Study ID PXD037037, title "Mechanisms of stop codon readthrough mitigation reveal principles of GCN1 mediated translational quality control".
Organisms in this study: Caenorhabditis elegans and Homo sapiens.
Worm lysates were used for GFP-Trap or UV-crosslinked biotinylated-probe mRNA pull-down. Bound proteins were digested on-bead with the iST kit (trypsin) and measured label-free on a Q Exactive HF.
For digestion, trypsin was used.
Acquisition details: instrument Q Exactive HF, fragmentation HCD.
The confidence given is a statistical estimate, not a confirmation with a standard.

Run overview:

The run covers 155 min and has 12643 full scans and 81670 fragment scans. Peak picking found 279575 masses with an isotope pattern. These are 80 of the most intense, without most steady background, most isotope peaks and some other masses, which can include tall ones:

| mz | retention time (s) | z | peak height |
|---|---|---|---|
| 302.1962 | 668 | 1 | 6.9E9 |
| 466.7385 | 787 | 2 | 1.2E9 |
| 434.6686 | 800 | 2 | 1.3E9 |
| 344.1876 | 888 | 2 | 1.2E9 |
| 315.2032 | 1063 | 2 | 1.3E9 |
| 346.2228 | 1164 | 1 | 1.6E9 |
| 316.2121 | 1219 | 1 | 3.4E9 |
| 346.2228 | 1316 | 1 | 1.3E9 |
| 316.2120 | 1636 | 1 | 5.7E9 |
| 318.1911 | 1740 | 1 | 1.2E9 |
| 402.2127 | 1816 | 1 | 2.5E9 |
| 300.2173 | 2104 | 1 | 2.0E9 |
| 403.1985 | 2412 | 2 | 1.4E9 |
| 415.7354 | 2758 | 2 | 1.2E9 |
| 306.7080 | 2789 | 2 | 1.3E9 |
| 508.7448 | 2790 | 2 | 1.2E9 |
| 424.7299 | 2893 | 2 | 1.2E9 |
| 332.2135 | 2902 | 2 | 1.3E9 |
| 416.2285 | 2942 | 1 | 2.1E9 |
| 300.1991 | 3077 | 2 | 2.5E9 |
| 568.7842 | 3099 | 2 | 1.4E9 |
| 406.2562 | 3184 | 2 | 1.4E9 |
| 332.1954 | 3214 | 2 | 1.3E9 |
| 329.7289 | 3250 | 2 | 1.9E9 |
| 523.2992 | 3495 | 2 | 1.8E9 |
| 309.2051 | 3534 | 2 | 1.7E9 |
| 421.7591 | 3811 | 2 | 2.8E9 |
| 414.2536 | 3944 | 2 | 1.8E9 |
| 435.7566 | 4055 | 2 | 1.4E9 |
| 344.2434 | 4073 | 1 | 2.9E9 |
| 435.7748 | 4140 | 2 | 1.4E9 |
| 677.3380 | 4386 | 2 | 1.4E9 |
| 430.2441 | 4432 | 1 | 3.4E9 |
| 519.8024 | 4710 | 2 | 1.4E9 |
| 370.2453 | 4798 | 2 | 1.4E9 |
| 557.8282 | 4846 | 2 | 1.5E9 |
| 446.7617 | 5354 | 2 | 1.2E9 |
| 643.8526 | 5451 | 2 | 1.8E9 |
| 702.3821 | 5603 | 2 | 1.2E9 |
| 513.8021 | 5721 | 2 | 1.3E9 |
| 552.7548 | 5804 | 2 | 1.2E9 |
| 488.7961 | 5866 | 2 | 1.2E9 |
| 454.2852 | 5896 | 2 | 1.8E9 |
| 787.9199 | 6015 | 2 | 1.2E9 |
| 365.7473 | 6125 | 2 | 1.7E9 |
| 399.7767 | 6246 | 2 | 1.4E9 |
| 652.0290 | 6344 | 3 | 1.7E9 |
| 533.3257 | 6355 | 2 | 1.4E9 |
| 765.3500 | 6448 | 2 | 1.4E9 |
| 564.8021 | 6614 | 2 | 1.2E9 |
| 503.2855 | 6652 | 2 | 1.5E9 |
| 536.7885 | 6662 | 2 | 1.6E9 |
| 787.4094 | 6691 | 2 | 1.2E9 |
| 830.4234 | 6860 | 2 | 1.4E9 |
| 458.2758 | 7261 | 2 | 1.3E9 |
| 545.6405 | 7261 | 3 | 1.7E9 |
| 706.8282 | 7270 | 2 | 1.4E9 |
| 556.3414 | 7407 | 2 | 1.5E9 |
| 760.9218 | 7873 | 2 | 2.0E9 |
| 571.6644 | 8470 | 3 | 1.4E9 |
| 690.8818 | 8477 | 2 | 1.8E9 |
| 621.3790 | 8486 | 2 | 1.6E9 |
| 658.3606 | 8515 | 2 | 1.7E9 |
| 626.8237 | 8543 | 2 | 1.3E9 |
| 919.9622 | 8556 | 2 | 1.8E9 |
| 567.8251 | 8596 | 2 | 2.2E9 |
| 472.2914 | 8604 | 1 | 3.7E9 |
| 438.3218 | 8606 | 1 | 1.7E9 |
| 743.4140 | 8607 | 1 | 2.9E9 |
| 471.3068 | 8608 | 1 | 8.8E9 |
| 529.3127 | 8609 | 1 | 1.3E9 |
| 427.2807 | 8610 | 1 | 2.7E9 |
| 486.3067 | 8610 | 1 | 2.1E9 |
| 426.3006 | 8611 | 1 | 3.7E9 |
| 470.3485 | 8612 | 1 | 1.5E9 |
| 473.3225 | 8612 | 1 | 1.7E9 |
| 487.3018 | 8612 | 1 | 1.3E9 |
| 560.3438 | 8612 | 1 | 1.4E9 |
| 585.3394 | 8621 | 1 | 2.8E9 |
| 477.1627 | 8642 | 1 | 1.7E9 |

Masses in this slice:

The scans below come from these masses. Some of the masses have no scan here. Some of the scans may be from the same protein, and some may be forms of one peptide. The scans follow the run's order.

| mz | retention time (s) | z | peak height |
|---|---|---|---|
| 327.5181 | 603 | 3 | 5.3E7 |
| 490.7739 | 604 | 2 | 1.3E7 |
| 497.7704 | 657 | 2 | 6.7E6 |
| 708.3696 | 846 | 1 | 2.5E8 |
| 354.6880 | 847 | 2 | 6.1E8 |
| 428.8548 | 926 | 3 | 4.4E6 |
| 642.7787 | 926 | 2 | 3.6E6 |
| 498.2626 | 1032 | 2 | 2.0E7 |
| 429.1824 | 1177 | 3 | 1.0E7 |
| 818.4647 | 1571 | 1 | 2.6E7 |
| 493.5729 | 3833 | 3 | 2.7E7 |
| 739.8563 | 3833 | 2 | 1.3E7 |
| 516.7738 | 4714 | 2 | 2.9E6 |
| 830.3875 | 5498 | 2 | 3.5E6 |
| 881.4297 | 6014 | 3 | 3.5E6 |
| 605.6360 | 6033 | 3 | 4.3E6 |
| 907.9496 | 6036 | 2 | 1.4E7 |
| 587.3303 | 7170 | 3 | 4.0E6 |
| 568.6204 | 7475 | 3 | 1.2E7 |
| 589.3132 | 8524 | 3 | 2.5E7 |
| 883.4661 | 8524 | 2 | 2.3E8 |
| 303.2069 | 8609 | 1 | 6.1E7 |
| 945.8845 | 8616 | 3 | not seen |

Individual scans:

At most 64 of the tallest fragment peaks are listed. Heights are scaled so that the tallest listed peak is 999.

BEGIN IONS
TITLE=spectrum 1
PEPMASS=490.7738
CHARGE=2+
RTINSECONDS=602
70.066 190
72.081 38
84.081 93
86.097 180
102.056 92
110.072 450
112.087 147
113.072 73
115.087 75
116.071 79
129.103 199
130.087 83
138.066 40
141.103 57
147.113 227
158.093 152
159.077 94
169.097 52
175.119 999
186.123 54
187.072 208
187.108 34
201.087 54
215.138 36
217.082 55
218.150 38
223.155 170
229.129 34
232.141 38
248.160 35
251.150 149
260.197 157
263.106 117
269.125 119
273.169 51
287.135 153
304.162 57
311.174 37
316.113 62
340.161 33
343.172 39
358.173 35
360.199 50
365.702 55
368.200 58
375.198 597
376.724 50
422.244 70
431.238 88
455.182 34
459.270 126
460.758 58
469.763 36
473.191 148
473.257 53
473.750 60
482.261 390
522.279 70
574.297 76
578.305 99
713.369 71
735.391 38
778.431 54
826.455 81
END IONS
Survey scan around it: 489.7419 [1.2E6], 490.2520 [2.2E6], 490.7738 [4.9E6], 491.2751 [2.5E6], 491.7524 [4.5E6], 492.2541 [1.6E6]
Possible peptides:
  HLRDVNAR 0.99
Source protein: Ribosomal protein L37 (rpl-37.1, O62388)
What each peak is: y1 +R at 175.119, y3 +NA at 360.199, y4 +V at 459.270, y5 +D at 574.297, y6²⁺ +R at 365.702, y7²⁺ +L at 422.244, b2 +HL at 251.150, b4 +RD at 522.279, b5²⁺ +V at 311.174, b6 +N at 735.391, b6²⁺ at 368.200, y1-NH3 at 158.093, y2-NH3 at 229.129, y3-NH3 at 343.172, y6-NH3 at 713.369, y7-NH3 at 826.455, a2 at 223.155, parent-NH3²⁺ at 482.261, imm. V at 72.081, imm. L/I at 86.097, imm. H at 110.072, imm. R-NH3 at 112.087

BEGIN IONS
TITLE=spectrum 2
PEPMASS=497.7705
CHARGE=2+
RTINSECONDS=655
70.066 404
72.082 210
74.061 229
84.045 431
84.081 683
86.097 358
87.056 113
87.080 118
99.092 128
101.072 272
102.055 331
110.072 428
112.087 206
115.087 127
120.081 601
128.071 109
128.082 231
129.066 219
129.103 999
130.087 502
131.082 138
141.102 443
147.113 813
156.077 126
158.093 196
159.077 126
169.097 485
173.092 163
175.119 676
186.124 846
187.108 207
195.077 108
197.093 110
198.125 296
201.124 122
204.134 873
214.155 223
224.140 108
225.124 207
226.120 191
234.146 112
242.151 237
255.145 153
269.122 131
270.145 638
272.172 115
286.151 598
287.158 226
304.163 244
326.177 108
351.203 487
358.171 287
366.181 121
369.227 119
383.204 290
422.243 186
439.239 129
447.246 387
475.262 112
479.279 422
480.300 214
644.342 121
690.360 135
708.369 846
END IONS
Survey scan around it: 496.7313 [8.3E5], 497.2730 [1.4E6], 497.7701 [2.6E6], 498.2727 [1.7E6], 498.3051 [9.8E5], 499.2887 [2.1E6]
Possible peptides:
  TK(cam)GTQAFGK 0.75
  another sequence or form 0.25
Source protein: Ribosomal protein L37 (rpl-37.1, O62388), if the peptide is right
What each peak is: y1 +K at 147.113, y2 +G at 204.134, y3 +F at 351.203, y4 +A at 422.243, y6²⁺ +TQ at 326.177, y7 +G at 708.369, y8²⁺ +K(cam) at 447.246, b6 at 644.342, y1-H2O at 129.103, y1-NH3 at 130.087, y2-H2O at 186.124, y2-NH3 at 187.108, y7-H2O at 690.360, b2-NH3 at 270.145, a1 at 74.061, int GTQA at 358.171, imm. Q-NH3 at 84.045, imm. K-NH3 at 84.081, imm. Q at 101.072, imm. F at 120.081

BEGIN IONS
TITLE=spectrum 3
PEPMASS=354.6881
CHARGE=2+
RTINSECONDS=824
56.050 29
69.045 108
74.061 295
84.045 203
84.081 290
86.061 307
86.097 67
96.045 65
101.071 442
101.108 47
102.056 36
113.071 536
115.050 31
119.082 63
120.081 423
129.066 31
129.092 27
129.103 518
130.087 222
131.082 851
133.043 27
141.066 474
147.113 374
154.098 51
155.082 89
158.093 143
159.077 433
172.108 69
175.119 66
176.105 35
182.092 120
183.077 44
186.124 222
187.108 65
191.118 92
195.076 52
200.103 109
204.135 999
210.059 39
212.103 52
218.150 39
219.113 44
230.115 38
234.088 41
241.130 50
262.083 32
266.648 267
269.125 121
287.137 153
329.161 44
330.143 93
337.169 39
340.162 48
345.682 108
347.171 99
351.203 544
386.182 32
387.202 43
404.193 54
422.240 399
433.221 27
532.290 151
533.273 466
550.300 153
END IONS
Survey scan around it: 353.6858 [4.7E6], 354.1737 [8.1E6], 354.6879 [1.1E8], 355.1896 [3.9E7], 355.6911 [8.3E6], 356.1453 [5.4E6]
Possible peptides:
  GTQAFGK 0.98
Source protein: Ribosomal protein L37 (rpl-37.1, O62388)
What each peak is: y1 +K at 147.113, y2 +G at 204.135, y3 +F at 351.203, y4 +A at 422.240, y5 +Q at 550.300, b2 +GT at 159.077, b3 +Q at 287.137, y1-H2O at 129.103, y1-NH3 at 130.087, y2-H2O at 186.124, y2-NH3 at 187.108, y5-NH3 at 533.273, b2-H2O at 141.066, b3-H2O at 269.125, b4-H2O at 340.162, a2 at 131.082, parent-H2O²⁺ at 345.682, int QA-CO at 172.108, int AF-CO at 191.118, int QA at 200.103, int TQ-H2O at 212.103, int AF at 219.113, int TQ at 230.115, int QAF at 347.171, int QAFG at 404.193, imm. T at 74.061, imm. Q-NH3 at 84.045, imm. K-NH3 at 84.081, imm. Q at 101.071, imm. K at 101.108, imm. F at 120.081

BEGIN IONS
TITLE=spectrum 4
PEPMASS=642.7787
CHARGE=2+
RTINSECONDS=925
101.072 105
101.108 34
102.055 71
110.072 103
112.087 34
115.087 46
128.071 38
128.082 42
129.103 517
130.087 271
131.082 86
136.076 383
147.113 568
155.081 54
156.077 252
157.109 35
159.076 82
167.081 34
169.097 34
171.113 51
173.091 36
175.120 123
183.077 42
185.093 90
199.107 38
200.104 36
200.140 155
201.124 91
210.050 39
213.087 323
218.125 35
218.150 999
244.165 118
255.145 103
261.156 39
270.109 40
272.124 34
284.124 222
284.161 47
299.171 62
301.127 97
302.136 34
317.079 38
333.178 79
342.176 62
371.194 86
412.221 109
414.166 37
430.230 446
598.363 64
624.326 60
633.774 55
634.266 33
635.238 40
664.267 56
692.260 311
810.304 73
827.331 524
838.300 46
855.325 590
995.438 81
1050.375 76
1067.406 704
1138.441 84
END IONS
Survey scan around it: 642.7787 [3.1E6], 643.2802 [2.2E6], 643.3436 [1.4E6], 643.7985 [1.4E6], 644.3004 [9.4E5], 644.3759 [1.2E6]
Possible peptides:
  RC(cam)ASC(cam)GYPDAK 0.99
Source protein: Ribosomal protein L37 (rpl-37.1, O62388)
What each peak is: y1 +K at 147.113, y2 +A at 218.150, y3 +D at 333.178, y4 +P at 430.230, b5 at 635.238, b6 +G at 692.260, b7 +Y at 855.325, b9 +PD at 1067.406, b10 +A at 1138.441, y1-H2O at 129.103, y1-NH3 at 130.087, y2-H2O at 200.140, y2-NH3 at 201.124, y4-H2O at 412.221, b7-NH3 at 838.300, b9-NH3 at 1050.375, a6 at 664.267, a7 at 827.331, parent-H2O²⁺ at 633.774, parent-NH3²⁺ at 634.266, int AS-CO at 131.082, int AS at 159.076, int PD-CO at 185.093, int PD at 213.087, int PDA at 284.124, imm. K at 101.108, imm. R-NH3 at 112.087, imm. Y at 136.076

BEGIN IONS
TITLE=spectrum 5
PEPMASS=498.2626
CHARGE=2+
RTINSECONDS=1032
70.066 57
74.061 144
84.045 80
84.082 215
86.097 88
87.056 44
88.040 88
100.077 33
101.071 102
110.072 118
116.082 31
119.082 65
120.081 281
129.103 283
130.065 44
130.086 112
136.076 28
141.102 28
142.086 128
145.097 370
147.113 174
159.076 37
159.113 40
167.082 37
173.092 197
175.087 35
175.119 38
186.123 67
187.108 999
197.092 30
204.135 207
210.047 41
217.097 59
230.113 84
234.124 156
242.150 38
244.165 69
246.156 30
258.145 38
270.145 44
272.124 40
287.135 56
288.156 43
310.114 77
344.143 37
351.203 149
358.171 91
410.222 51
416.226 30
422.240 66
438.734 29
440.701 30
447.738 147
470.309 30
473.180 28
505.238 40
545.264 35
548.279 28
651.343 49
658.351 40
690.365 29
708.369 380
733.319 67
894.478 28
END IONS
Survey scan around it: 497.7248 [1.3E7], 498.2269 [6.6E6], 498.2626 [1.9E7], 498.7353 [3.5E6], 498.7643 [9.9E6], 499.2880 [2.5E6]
Compared with scan 3, this peptide measures about 287.15 Da heavier. Shared peaks include scan 3's y1, y2, y3 and y4.
Possible peptides:
  TK(cm)GTQAFGK 0.75
  another sequence or form 0.25
Source protein: Ribosomal protein L37 (rpl-37.1, O62388), if the peptide is right
What each peak is: y1 +K at 147.113, y2 +G at 204.135, y3 +F at 351.203, y4 +A at 422.240, y6 +TQ at 651.343, y7 +G at 708.369, y8²⁺ +K(cm) at 447.738, b2 +TK(cm) at 288.156, y1-H2O at 129.103, y1-NH3 at 130.086, y2-H2O at 186.123, y2-NH3 at 187.108, y7-H2O at 690.365, y8-H2O²⁺ at 438.734, b2-H2O at 270.145, a1 at 74.061, int GT at 159.076, int TQ at 230.113, int GTQ at 287.135, int GTQA at 358.171, imm. Q-NH3 at 84.045, imm. K-NH3 at 84.082, imm. Q at 101.071, imm. F at 120.081

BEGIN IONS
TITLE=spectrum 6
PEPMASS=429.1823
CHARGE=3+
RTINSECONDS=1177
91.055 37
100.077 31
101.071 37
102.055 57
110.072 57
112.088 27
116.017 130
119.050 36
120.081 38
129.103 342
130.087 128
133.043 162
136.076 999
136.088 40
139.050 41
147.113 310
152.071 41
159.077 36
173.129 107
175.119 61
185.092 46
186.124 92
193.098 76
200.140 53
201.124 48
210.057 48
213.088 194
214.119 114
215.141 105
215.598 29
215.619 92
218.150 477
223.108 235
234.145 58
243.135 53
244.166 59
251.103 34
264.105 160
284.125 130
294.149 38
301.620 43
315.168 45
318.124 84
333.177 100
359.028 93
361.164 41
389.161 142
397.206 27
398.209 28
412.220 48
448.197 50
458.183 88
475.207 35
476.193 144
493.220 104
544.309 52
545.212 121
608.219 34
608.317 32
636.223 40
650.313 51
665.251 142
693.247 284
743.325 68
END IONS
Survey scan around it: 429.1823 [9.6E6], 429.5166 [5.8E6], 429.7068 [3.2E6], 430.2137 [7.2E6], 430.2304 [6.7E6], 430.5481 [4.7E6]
Possible peptides: no reliable match

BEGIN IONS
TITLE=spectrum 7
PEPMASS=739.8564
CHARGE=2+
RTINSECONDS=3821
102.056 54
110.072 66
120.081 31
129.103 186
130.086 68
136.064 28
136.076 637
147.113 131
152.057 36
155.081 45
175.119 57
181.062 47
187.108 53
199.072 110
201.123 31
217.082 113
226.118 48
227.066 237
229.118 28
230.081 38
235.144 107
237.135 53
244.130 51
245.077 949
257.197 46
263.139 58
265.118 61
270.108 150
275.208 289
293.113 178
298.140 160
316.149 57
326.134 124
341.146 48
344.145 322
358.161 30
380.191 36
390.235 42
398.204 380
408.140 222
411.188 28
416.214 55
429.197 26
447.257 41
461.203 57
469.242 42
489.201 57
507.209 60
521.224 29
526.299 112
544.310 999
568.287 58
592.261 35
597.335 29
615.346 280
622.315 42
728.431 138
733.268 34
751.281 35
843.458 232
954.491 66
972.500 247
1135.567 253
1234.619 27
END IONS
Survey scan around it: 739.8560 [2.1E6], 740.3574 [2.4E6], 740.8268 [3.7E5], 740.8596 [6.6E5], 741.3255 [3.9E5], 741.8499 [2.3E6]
Possible peptides:
  EDVYEDLAPGDKK 0.99
Source protein: Lipoprotein (C17F3.1, O44946)
What each peak is: y1 +K at 147.113, y2 +K at 275.208, y3 +D at 390.235, y4 +G at 447.257, y5 +P at 544.310, y6 +A at 615.346, y7 +L at 728.431, y8 +D at 843.458, y9 +E at 972.500, y10 +Y at 1135.567, y10²⁺ at 568.287, b2 +ED at 245.077, b3 +V at 344.145, b4 +Y at 507.209, b6 +ED at 751.281, y1-H2O at 129.103, y1-NH3 at 130.086, y2-H2O at 257.197, y5-H2O at 526.299, y6-H2O at 597.335, y9-H2O at 954.491, b2-H2O at 227.066, b3-H2O at 326.134, b4-H2O at 489.201, b6-H2O at 733.268, a1 at 102.056, a2 at 217.082, a3 at 316.149, int PG at 155.081, int DL-CO at 201.123, int APG at 226.118, int DL at 229.118, int VY-CO at 235.144, int DK at 244.130, int VY at 263.139, int YE-CO at 265.118, int PGD at 270.108, int YE at 293.113, int APGD at 341.146, int EDL at 358.161, int PGDK at 398.204, int YED at 408.140, int EDLA at 429.197, int YEDL at 521.224, imm. Y at 136.076

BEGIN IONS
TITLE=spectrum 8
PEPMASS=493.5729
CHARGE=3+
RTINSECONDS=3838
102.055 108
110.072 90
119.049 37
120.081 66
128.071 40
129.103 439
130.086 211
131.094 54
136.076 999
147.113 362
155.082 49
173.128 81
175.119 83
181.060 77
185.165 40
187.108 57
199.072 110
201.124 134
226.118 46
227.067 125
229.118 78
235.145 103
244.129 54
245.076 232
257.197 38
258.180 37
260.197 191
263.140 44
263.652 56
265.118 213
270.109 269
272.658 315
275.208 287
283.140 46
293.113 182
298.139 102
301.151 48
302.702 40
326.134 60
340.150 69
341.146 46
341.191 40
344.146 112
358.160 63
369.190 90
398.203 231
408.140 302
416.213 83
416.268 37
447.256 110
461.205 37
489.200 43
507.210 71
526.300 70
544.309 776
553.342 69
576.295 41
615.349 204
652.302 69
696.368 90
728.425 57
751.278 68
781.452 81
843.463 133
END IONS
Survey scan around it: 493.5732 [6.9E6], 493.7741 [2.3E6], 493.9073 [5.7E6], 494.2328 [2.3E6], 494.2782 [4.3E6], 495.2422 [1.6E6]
Same neutral mass as scan 7, in a different charge state and at about the same time. Shared peaks include that scan's b6, y1, y2, y4, y5, y6, y7 and y8.
Possible peptides:
  EDVYEDLAPGDKK 0.99
Source protein: Lipoprotein (C17F3.1, O44946)
What each peak is: y1 +K at 147.113, y2 +K at 275.208, y4 +GD at 447.256, y5 +P at 544.309, y5²⁺ at 272.658, y6 +A at 615.349, y7 +L at 728.425, y8 +D at 843.463, b2 +ED at 245.076, b3 +V at 344.146, b4 +Y at 507.210, b6 +ED at 751.278, y1-H2O at 129.103, y1-NH3 at 130.086, y2-H2O at 257.197, y2-NH3 at 258.180, y3-NH3²⁺ at 187.108, y5-H2O at 526.300, y5-H2O²⁺ at 263.652, b2-H2O at 227.067, b3-H2O at 326.134, b4-H2O at 489.200, a1 at 102.055, int PG at 155.082, int DL-CO at 201.124, int APG at 226.118, int DL at 229.118, int VY-CO at 235.145, int DK at 244.129, int VY at 263.140, int YE-CO at 265.118, int PGD at 270.109, int YE at 293.113, int GDK at 301.151, int EDL-H2O at 340.150, int APGD at 341.146, int EDL at 358.160, int PGDK at 398.203, int YED at 408.140, imm. Y at 136.076

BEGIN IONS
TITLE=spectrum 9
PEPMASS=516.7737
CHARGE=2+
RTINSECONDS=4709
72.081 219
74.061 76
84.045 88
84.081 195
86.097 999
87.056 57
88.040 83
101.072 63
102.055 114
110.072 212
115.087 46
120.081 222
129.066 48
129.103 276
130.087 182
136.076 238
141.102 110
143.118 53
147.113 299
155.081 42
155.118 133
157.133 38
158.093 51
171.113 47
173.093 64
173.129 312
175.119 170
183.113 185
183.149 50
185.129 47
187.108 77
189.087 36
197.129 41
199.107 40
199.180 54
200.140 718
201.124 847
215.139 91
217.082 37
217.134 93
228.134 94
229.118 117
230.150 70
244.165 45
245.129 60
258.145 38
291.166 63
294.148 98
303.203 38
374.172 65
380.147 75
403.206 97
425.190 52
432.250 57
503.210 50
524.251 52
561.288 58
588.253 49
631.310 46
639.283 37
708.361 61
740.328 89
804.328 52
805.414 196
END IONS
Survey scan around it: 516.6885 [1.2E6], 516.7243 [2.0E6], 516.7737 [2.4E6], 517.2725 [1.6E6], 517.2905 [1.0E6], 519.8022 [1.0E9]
Possible peptides:
  NIPFEEGVK 0.99
Source protein: ATP synthase F(0) complex subunit e, mitochondrial (CELE_R04F11.2, Q21732)
What each peak is: y1 +K at 147.113, y3 +GV at 303.203, y4 +E at 432.250, y5 +E at 561.288, y6 +F at 708.361, y7 +P at 805.414, y7²⁺ at 403.206, b2 +NI at 228.134, y1-H2O at 129.103, y1-NH3 at 130.087, a1 at 87.056, a2 at 200.140, int PFE at 374.172, imm. V at 72.081, imm. E-H2O at 84.045, imm. K-NH3 at 84.081, imm. L/I at 86.097, imm. E at 102.055, imm. F at 120.081

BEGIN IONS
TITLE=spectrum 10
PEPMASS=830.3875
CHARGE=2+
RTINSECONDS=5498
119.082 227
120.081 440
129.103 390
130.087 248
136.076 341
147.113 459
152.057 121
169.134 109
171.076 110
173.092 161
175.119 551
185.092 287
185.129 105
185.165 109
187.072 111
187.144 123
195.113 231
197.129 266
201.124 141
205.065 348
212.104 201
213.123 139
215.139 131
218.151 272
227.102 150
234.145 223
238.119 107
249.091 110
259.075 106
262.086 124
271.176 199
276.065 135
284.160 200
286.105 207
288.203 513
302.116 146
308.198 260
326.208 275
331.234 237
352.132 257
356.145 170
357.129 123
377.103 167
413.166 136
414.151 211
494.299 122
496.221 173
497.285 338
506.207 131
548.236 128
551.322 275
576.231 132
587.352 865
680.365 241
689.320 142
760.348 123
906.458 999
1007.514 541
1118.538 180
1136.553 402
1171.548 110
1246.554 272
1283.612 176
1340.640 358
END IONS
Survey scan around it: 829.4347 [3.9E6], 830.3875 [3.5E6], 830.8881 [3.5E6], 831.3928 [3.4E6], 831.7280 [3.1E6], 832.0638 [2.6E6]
Possible peptides:
  ATM(ox)GFETPEEGYLAK 0.99
Source protein: Dihydrolipoyllysine-residue acetyltransferase component of pyruvate dehydrogenase complex, mitochondrial (dlat-1, Q19749)
What each peak is: y1 +K at 147.113, y2 +A at 218.151, y3 +L at 331.234, y4 +Y at 494.299, y5 +G at 551.322, y6 +E at 680.365, y8 +PE at 906.458, y9 +T at 1007.514, y10 +E at 1136.553, y11 +F at 1283.612, y12 +G at 1340.640, b2 +AT at 173.092, y1-H2O at 129.103, y1-NH3 at 130.087, y2-NH3 at 201.124, y10-H2O at 1118.538, b3-H2O at 302.116, b5-H2O at 506.207, int M(ox)GF at 352.132, int PEE at 356.145, int PEEG at 413.166, int PEEGY at 576.231, int PEEGYL at 689.320, imm. F at 120.081, imm. Y at 136.076

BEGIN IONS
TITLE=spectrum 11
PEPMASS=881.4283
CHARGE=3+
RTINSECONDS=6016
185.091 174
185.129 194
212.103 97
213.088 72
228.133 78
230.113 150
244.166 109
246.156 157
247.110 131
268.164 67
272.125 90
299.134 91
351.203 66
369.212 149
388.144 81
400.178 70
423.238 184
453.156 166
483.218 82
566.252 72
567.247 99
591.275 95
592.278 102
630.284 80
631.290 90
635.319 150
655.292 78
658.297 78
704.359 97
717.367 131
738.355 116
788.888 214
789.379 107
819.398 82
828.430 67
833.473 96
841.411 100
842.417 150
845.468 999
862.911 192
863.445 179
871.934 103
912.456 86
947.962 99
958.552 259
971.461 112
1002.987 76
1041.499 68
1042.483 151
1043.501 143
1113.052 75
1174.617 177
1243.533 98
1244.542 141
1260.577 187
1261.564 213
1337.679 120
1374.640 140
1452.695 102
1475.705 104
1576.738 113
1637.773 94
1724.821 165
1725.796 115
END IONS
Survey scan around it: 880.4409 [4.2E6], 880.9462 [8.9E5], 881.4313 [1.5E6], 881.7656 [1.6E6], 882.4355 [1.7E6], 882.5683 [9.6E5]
Possible peptides:
  GATSTTTQAVSGQDYTDIPLSNMRK 0.99
Source protein: Dihydrolipoyllysine-residue acetyltransferase component of pyruvate dehydrogenase complex, mitochondrial (dlat-1, Q19749)
What each peak is: y5 at 635.319, y7 +PL at 845.468, y7²⁺ at 423.238, y8 +I at 958.552, y10 +TD at 1174.617, y11 +Y at 1337.679, y12 +D at 1452.695, y14 +GQ at 1637.773, y15 +S at 1724.821, y15²⁺ at 862.911, y16²⁺ +V at 912.456, y17²⁺ +A at 947.962, y20²⁺ +TTQ at 1113.052, b3 +GAT at 230.113, b9 at 819.398, y7-NH3 at 828.430, y18-H2O²⁺ at 1002.987, b3-H2O at 212.103, b4-H2O at 299.134, b5-H2O at 400.178, int SGQD at 388.144

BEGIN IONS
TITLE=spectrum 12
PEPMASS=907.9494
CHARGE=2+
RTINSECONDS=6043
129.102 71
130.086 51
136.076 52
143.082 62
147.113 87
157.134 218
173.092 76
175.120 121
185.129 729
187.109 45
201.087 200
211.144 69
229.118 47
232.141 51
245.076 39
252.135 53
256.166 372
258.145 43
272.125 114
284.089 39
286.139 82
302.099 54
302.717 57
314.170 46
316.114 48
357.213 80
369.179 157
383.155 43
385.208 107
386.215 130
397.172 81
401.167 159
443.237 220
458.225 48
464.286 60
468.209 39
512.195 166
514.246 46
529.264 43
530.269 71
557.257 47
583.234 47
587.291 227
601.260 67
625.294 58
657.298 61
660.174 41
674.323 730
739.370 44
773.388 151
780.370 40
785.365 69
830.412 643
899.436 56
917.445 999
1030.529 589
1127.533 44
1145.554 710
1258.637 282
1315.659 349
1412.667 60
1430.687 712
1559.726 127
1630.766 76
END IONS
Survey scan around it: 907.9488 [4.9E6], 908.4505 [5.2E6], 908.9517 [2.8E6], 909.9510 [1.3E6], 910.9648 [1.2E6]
Possible peptides:
  LAAEN(deam)GLDLSGVSGSGPGGR 0.99
Source protein: Dihydrolipoyllysine-residue acetyltransferase component of pyruvate dehydrogenase complex, mitochondrial (dlat-1, Q19749)
What each peak is: y1 +R at 175.120, y2 +G at 232.141, y4 +PG at 386.215, y5 +G at 443.237, y6 +S at 530.269, y7 +G at 587.291, y8 +S at 674.323, y9 +V at 773.388, y10 +G at 830.412, y11 +S at 917.445, y12 +L at 1030.529, y13 +D at 1145.554, y14 +L at 1258.637, y15 +G at 1315.659, y16 +N(deam) at 1430.687, y17 +E at 1559.726, y17²⁺ at 780.370, y18 +A at 1630.766, b2 +LA at 185.129, b3 +A at 256.166, b4 +E at 385.208, b6 +N(deam)G at 557.257, b8 +LD at 785.365, y8-NH3 at 657.298, b16-NH3 at 1412.667, a2 at 157.134, a4 at 357.213, a6 at 529.264, parent-NH3²⁺ at 899.436, int AA at 143.082, int AE-CO at 173.092, int VS at 187.109, int AE at 201.087, int LD at 229.118, int EN(deam) at 245.076, int LSG at 258.145, int AAE at 272.125, int EN(deam)G-H2O at 284.089, int N(deam)GL at 286.139, int EN(deam)G at 302.099, int AEN(deam) at 316.114, int N(deam)GLD at 401.167

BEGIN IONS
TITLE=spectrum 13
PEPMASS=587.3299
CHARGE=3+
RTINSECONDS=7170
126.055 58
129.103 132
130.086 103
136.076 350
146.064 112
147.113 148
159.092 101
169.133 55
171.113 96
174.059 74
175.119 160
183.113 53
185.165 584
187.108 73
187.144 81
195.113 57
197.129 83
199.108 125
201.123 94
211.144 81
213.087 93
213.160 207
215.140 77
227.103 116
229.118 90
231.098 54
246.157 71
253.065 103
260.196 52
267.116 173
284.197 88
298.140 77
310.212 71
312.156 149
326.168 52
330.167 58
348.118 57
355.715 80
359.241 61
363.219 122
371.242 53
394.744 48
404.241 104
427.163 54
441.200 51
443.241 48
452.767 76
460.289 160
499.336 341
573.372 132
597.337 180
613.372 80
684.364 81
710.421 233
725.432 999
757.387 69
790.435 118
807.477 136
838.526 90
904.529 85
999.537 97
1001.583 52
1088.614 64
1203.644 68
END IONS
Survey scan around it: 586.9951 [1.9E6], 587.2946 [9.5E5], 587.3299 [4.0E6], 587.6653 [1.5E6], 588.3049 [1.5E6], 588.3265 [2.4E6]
Possible peptides:
  TPPTFVNVPPPPAGIQK 0.90
Source protein: Wsv008 (CELE_K03H1.12, Q9XVX7)
What each peak is: y1 +K at 147.113, y6 at 613.372, y7 +P at 710.421, y7²⁺ at 355.715, y8 +P at 807.477, y8²⁺ at 404.241, y9 +P at 904.529, y9²⁺ at 452.767, b2 +TP at 199.108, b7 at 757.387, y1-H2O at 129.103, y1-NH3 at 130.086, a2 at 171.113

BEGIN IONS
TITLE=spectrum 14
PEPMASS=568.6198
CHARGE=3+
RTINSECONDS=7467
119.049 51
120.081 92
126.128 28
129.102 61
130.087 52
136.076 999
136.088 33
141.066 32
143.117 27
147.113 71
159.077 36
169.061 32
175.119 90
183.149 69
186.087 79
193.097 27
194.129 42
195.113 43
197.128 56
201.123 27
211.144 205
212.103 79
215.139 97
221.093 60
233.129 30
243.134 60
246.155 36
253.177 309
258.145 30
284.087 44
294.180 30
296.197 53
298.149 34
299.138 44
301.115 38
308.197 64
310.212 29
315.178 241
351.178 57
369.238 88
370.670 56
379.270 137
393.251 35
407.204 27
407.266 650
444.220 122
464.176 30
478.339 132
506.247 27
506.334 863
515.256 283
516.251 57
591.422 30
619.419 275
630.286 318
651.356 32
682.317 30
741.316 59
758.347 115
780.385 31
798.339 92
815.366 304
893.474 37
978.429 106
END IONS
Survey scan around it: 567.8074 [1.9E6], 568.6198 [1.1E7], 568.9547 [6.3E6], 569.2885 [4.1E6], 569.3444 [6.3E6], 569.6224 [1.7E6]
Possible peptides: no confident match

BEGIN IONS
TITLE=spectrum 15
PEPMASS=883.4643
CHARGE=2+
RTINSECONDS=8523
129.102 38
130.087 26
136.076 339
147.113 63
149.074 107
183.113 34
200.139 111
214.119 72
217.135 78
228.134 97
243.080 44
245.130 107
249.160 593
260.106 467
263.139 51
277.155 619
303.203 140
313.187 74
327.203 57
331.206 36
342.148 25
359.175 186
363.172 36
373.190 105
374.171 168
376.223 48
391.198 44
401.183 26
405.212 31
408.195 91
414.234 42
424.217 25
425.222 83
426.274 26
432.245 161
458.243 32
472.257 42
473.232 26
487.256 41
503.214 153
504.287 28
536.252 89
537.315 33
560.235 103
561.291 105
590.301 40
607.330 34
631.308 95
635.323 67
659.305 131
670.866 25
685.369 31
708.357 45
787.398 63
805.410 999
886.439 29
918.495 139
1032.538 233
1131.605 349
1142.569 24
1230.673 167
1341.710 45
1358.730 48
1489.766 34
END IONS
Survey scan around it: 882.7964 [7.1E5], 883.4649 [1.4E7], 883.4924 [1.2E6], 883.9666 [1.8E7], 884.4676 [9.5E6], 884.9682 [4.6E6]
Relative to scan 9, the neutral mass is about 733.38 Da heavier. Shared peaks include scan 9's y1, y3, y4, y5, y6 and y7.
Possible peptides:
  YLMQVVNIPFEEGVK 0.99
Source protein: ATP synthase F(0) complex subunit e, mitochondrial (CELE_R04F11.2, Q21732)
What each peak is: y1 +K at 147.113, y3 +GV at 303.203, y4 +E at 432.245, y5 +E at 561.291, y6 +F at 708.357, y7 +P at 805.410, y8 +I at 918.495, y9 +N at 1032.538, y10 +V at 1131.605, y11 +V at 1230.673, y12 +Q at 1358.730, y13 +M at 1489.766, b2 +YL at 277.155, b3 +M at 408.195, b4 +Q at 536.252, b5 +V at 635.323, y1-H2O at 129.102, y1-NH3 at 130.087, y4-H2O at 414.234, y7-H2O at 787.398, y11-NH3²⁺ at 607.330, y12-NH3 at 1341.710, y12-H2O²⁺ at 670.866, a2 at 249.160, int QV-CO at 200.139, int VN at 214.119, int LM-CO at 217.135, int QV at 228.134, int LM at 245.130, int MQ at 260.106, int VVN at 313.187, int QVV at 327.203, int MQV at 359.175, int LMQ at 373.190, int PFE at 374.171, int VVNI at 426.274, int MQVV at 458.243, int LMQV at 472.257, int IPFE at 487.256, int PFEE at 503.214, int PFEEG at 560.235, int PFEEGV at 659.305, imm. Y at 136.076

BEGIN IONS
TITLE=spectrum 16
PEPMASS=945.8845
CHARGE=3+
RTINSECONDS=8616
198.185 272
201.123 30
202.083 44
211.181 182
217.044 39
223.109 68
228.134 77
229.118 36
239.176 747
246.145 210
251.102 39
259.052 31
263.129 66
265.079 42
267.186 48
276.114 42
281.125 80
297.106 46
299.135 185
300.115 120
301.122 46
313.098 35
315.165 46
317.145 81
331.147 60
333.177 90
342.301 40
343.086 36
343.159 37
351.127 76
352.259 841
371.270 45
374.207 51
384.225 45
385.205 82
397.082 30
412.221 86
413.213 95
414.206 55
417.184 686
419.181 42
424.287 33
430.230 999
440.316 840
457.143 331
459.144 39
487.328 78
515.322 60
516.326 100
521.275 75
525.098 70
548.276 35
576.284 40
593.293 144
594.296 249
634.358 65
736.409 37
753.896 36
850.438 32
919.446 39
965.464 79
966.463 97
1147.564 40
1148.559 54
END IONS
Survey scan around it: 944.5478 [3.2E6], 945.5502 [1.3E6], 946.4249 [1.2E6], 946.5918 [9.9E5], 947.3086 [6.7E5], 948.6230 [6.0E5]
Possible peptides: no confident match

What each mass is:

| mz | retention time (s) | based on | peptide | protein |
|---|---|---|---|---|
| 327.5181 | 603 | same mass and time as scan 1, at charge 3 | HLRDVNAR | rpl-37.1 |
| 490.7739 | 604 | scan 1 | HLRDVNAR | rpl-37.1 |
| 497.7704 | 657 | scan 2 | TK(cam)GTQAFGK (uncertain) | rpl-37.1, if the peptide is right |
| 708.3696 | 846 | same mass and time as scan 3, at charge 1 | GTQAFGK | rpl-37.1 |
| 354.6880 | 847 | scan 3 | GTQAFGK | rpl-37.1 |
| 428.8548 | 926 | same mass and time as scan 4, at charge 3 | RC(cam)ASC(cam)GYPDAK | rpl-37.1 |
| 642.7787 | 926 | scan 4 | RC(cam)ASC(cam)GYPDAK | rpl-37.1 |
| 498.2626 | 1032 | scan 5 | TK(cm)GTQAFGK (uncertain) | rpl-37.1, if the peptide is right |
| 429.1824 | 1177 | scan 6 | unknown | - |
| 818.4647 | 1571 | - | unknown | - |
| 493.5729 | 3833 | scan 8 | EDVYEDLAPGDKK | C17F3.1 |
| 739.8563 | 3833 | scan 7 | EDVYEDLAPGDKK | C17F3.1 |
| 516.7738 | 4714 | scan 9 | NIPFEEGVK | ATP synthase F(0) complex subunit e, mitochondrial (Q21732) |
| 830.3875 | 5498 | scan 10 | ATM(ox)GFETPEEGYLAK | dlat-1 |
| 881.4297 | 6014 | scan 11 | GATSTTTQAVSGQDYTDIPLSNMRK | dlat-1 |
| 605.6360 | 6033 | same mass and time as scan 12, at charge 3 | LAAEN(deam)GLDLSGVSGSGPGGR | dlat-1 |
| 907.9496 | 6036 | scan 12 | LAAEN(deam)GLDLSGVSGSGPGGR | dlat-1 |
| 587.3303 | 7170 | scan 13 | TPPTFVNVPPPPAGIQK | Wsv008 (Q9XVX7) |
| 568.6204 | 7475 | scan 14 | unknown | - |
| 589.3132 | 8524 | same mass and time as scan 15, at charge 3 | YLMQVVNIPFEEGVK | ATP synthase F(0) complex subunit e, mitochondrial (Q21732) |
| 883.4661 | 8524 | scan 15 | YLMQVVNIPFEEGVK | ATP synthase F(0) complex subunit e, mitochondrial (Q21732) |
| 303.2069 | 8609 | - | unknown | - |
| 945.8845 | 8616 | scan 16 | unknown | - |

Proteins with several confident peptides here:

- Scans 1, 3 and 4: 3 peptides of Ribosomal protein L37 (rpl-37.1, O62388). These scans cover residues 4-10, 33-43 and 66-73 of its 92 residues. Scans 2 and 5 may belong here too.
- Scans 9 and 15: 2 peptides of ATP synthase F(0) complex subunit e, mitochondrial (CELE_R04F11.2, Q21732). These scans cover residues 82-96 of its 107 residues.
- Scans 10, 11 and 12: 3 peptides of Dihydrolipoyllysine-residue acetyltransferase component of pyruvate dehydrogenase complex, mitochondrial (dlat-1, Q19749). These scans cover residues 119-133, 229-248 and 261-285 of its 507 residues.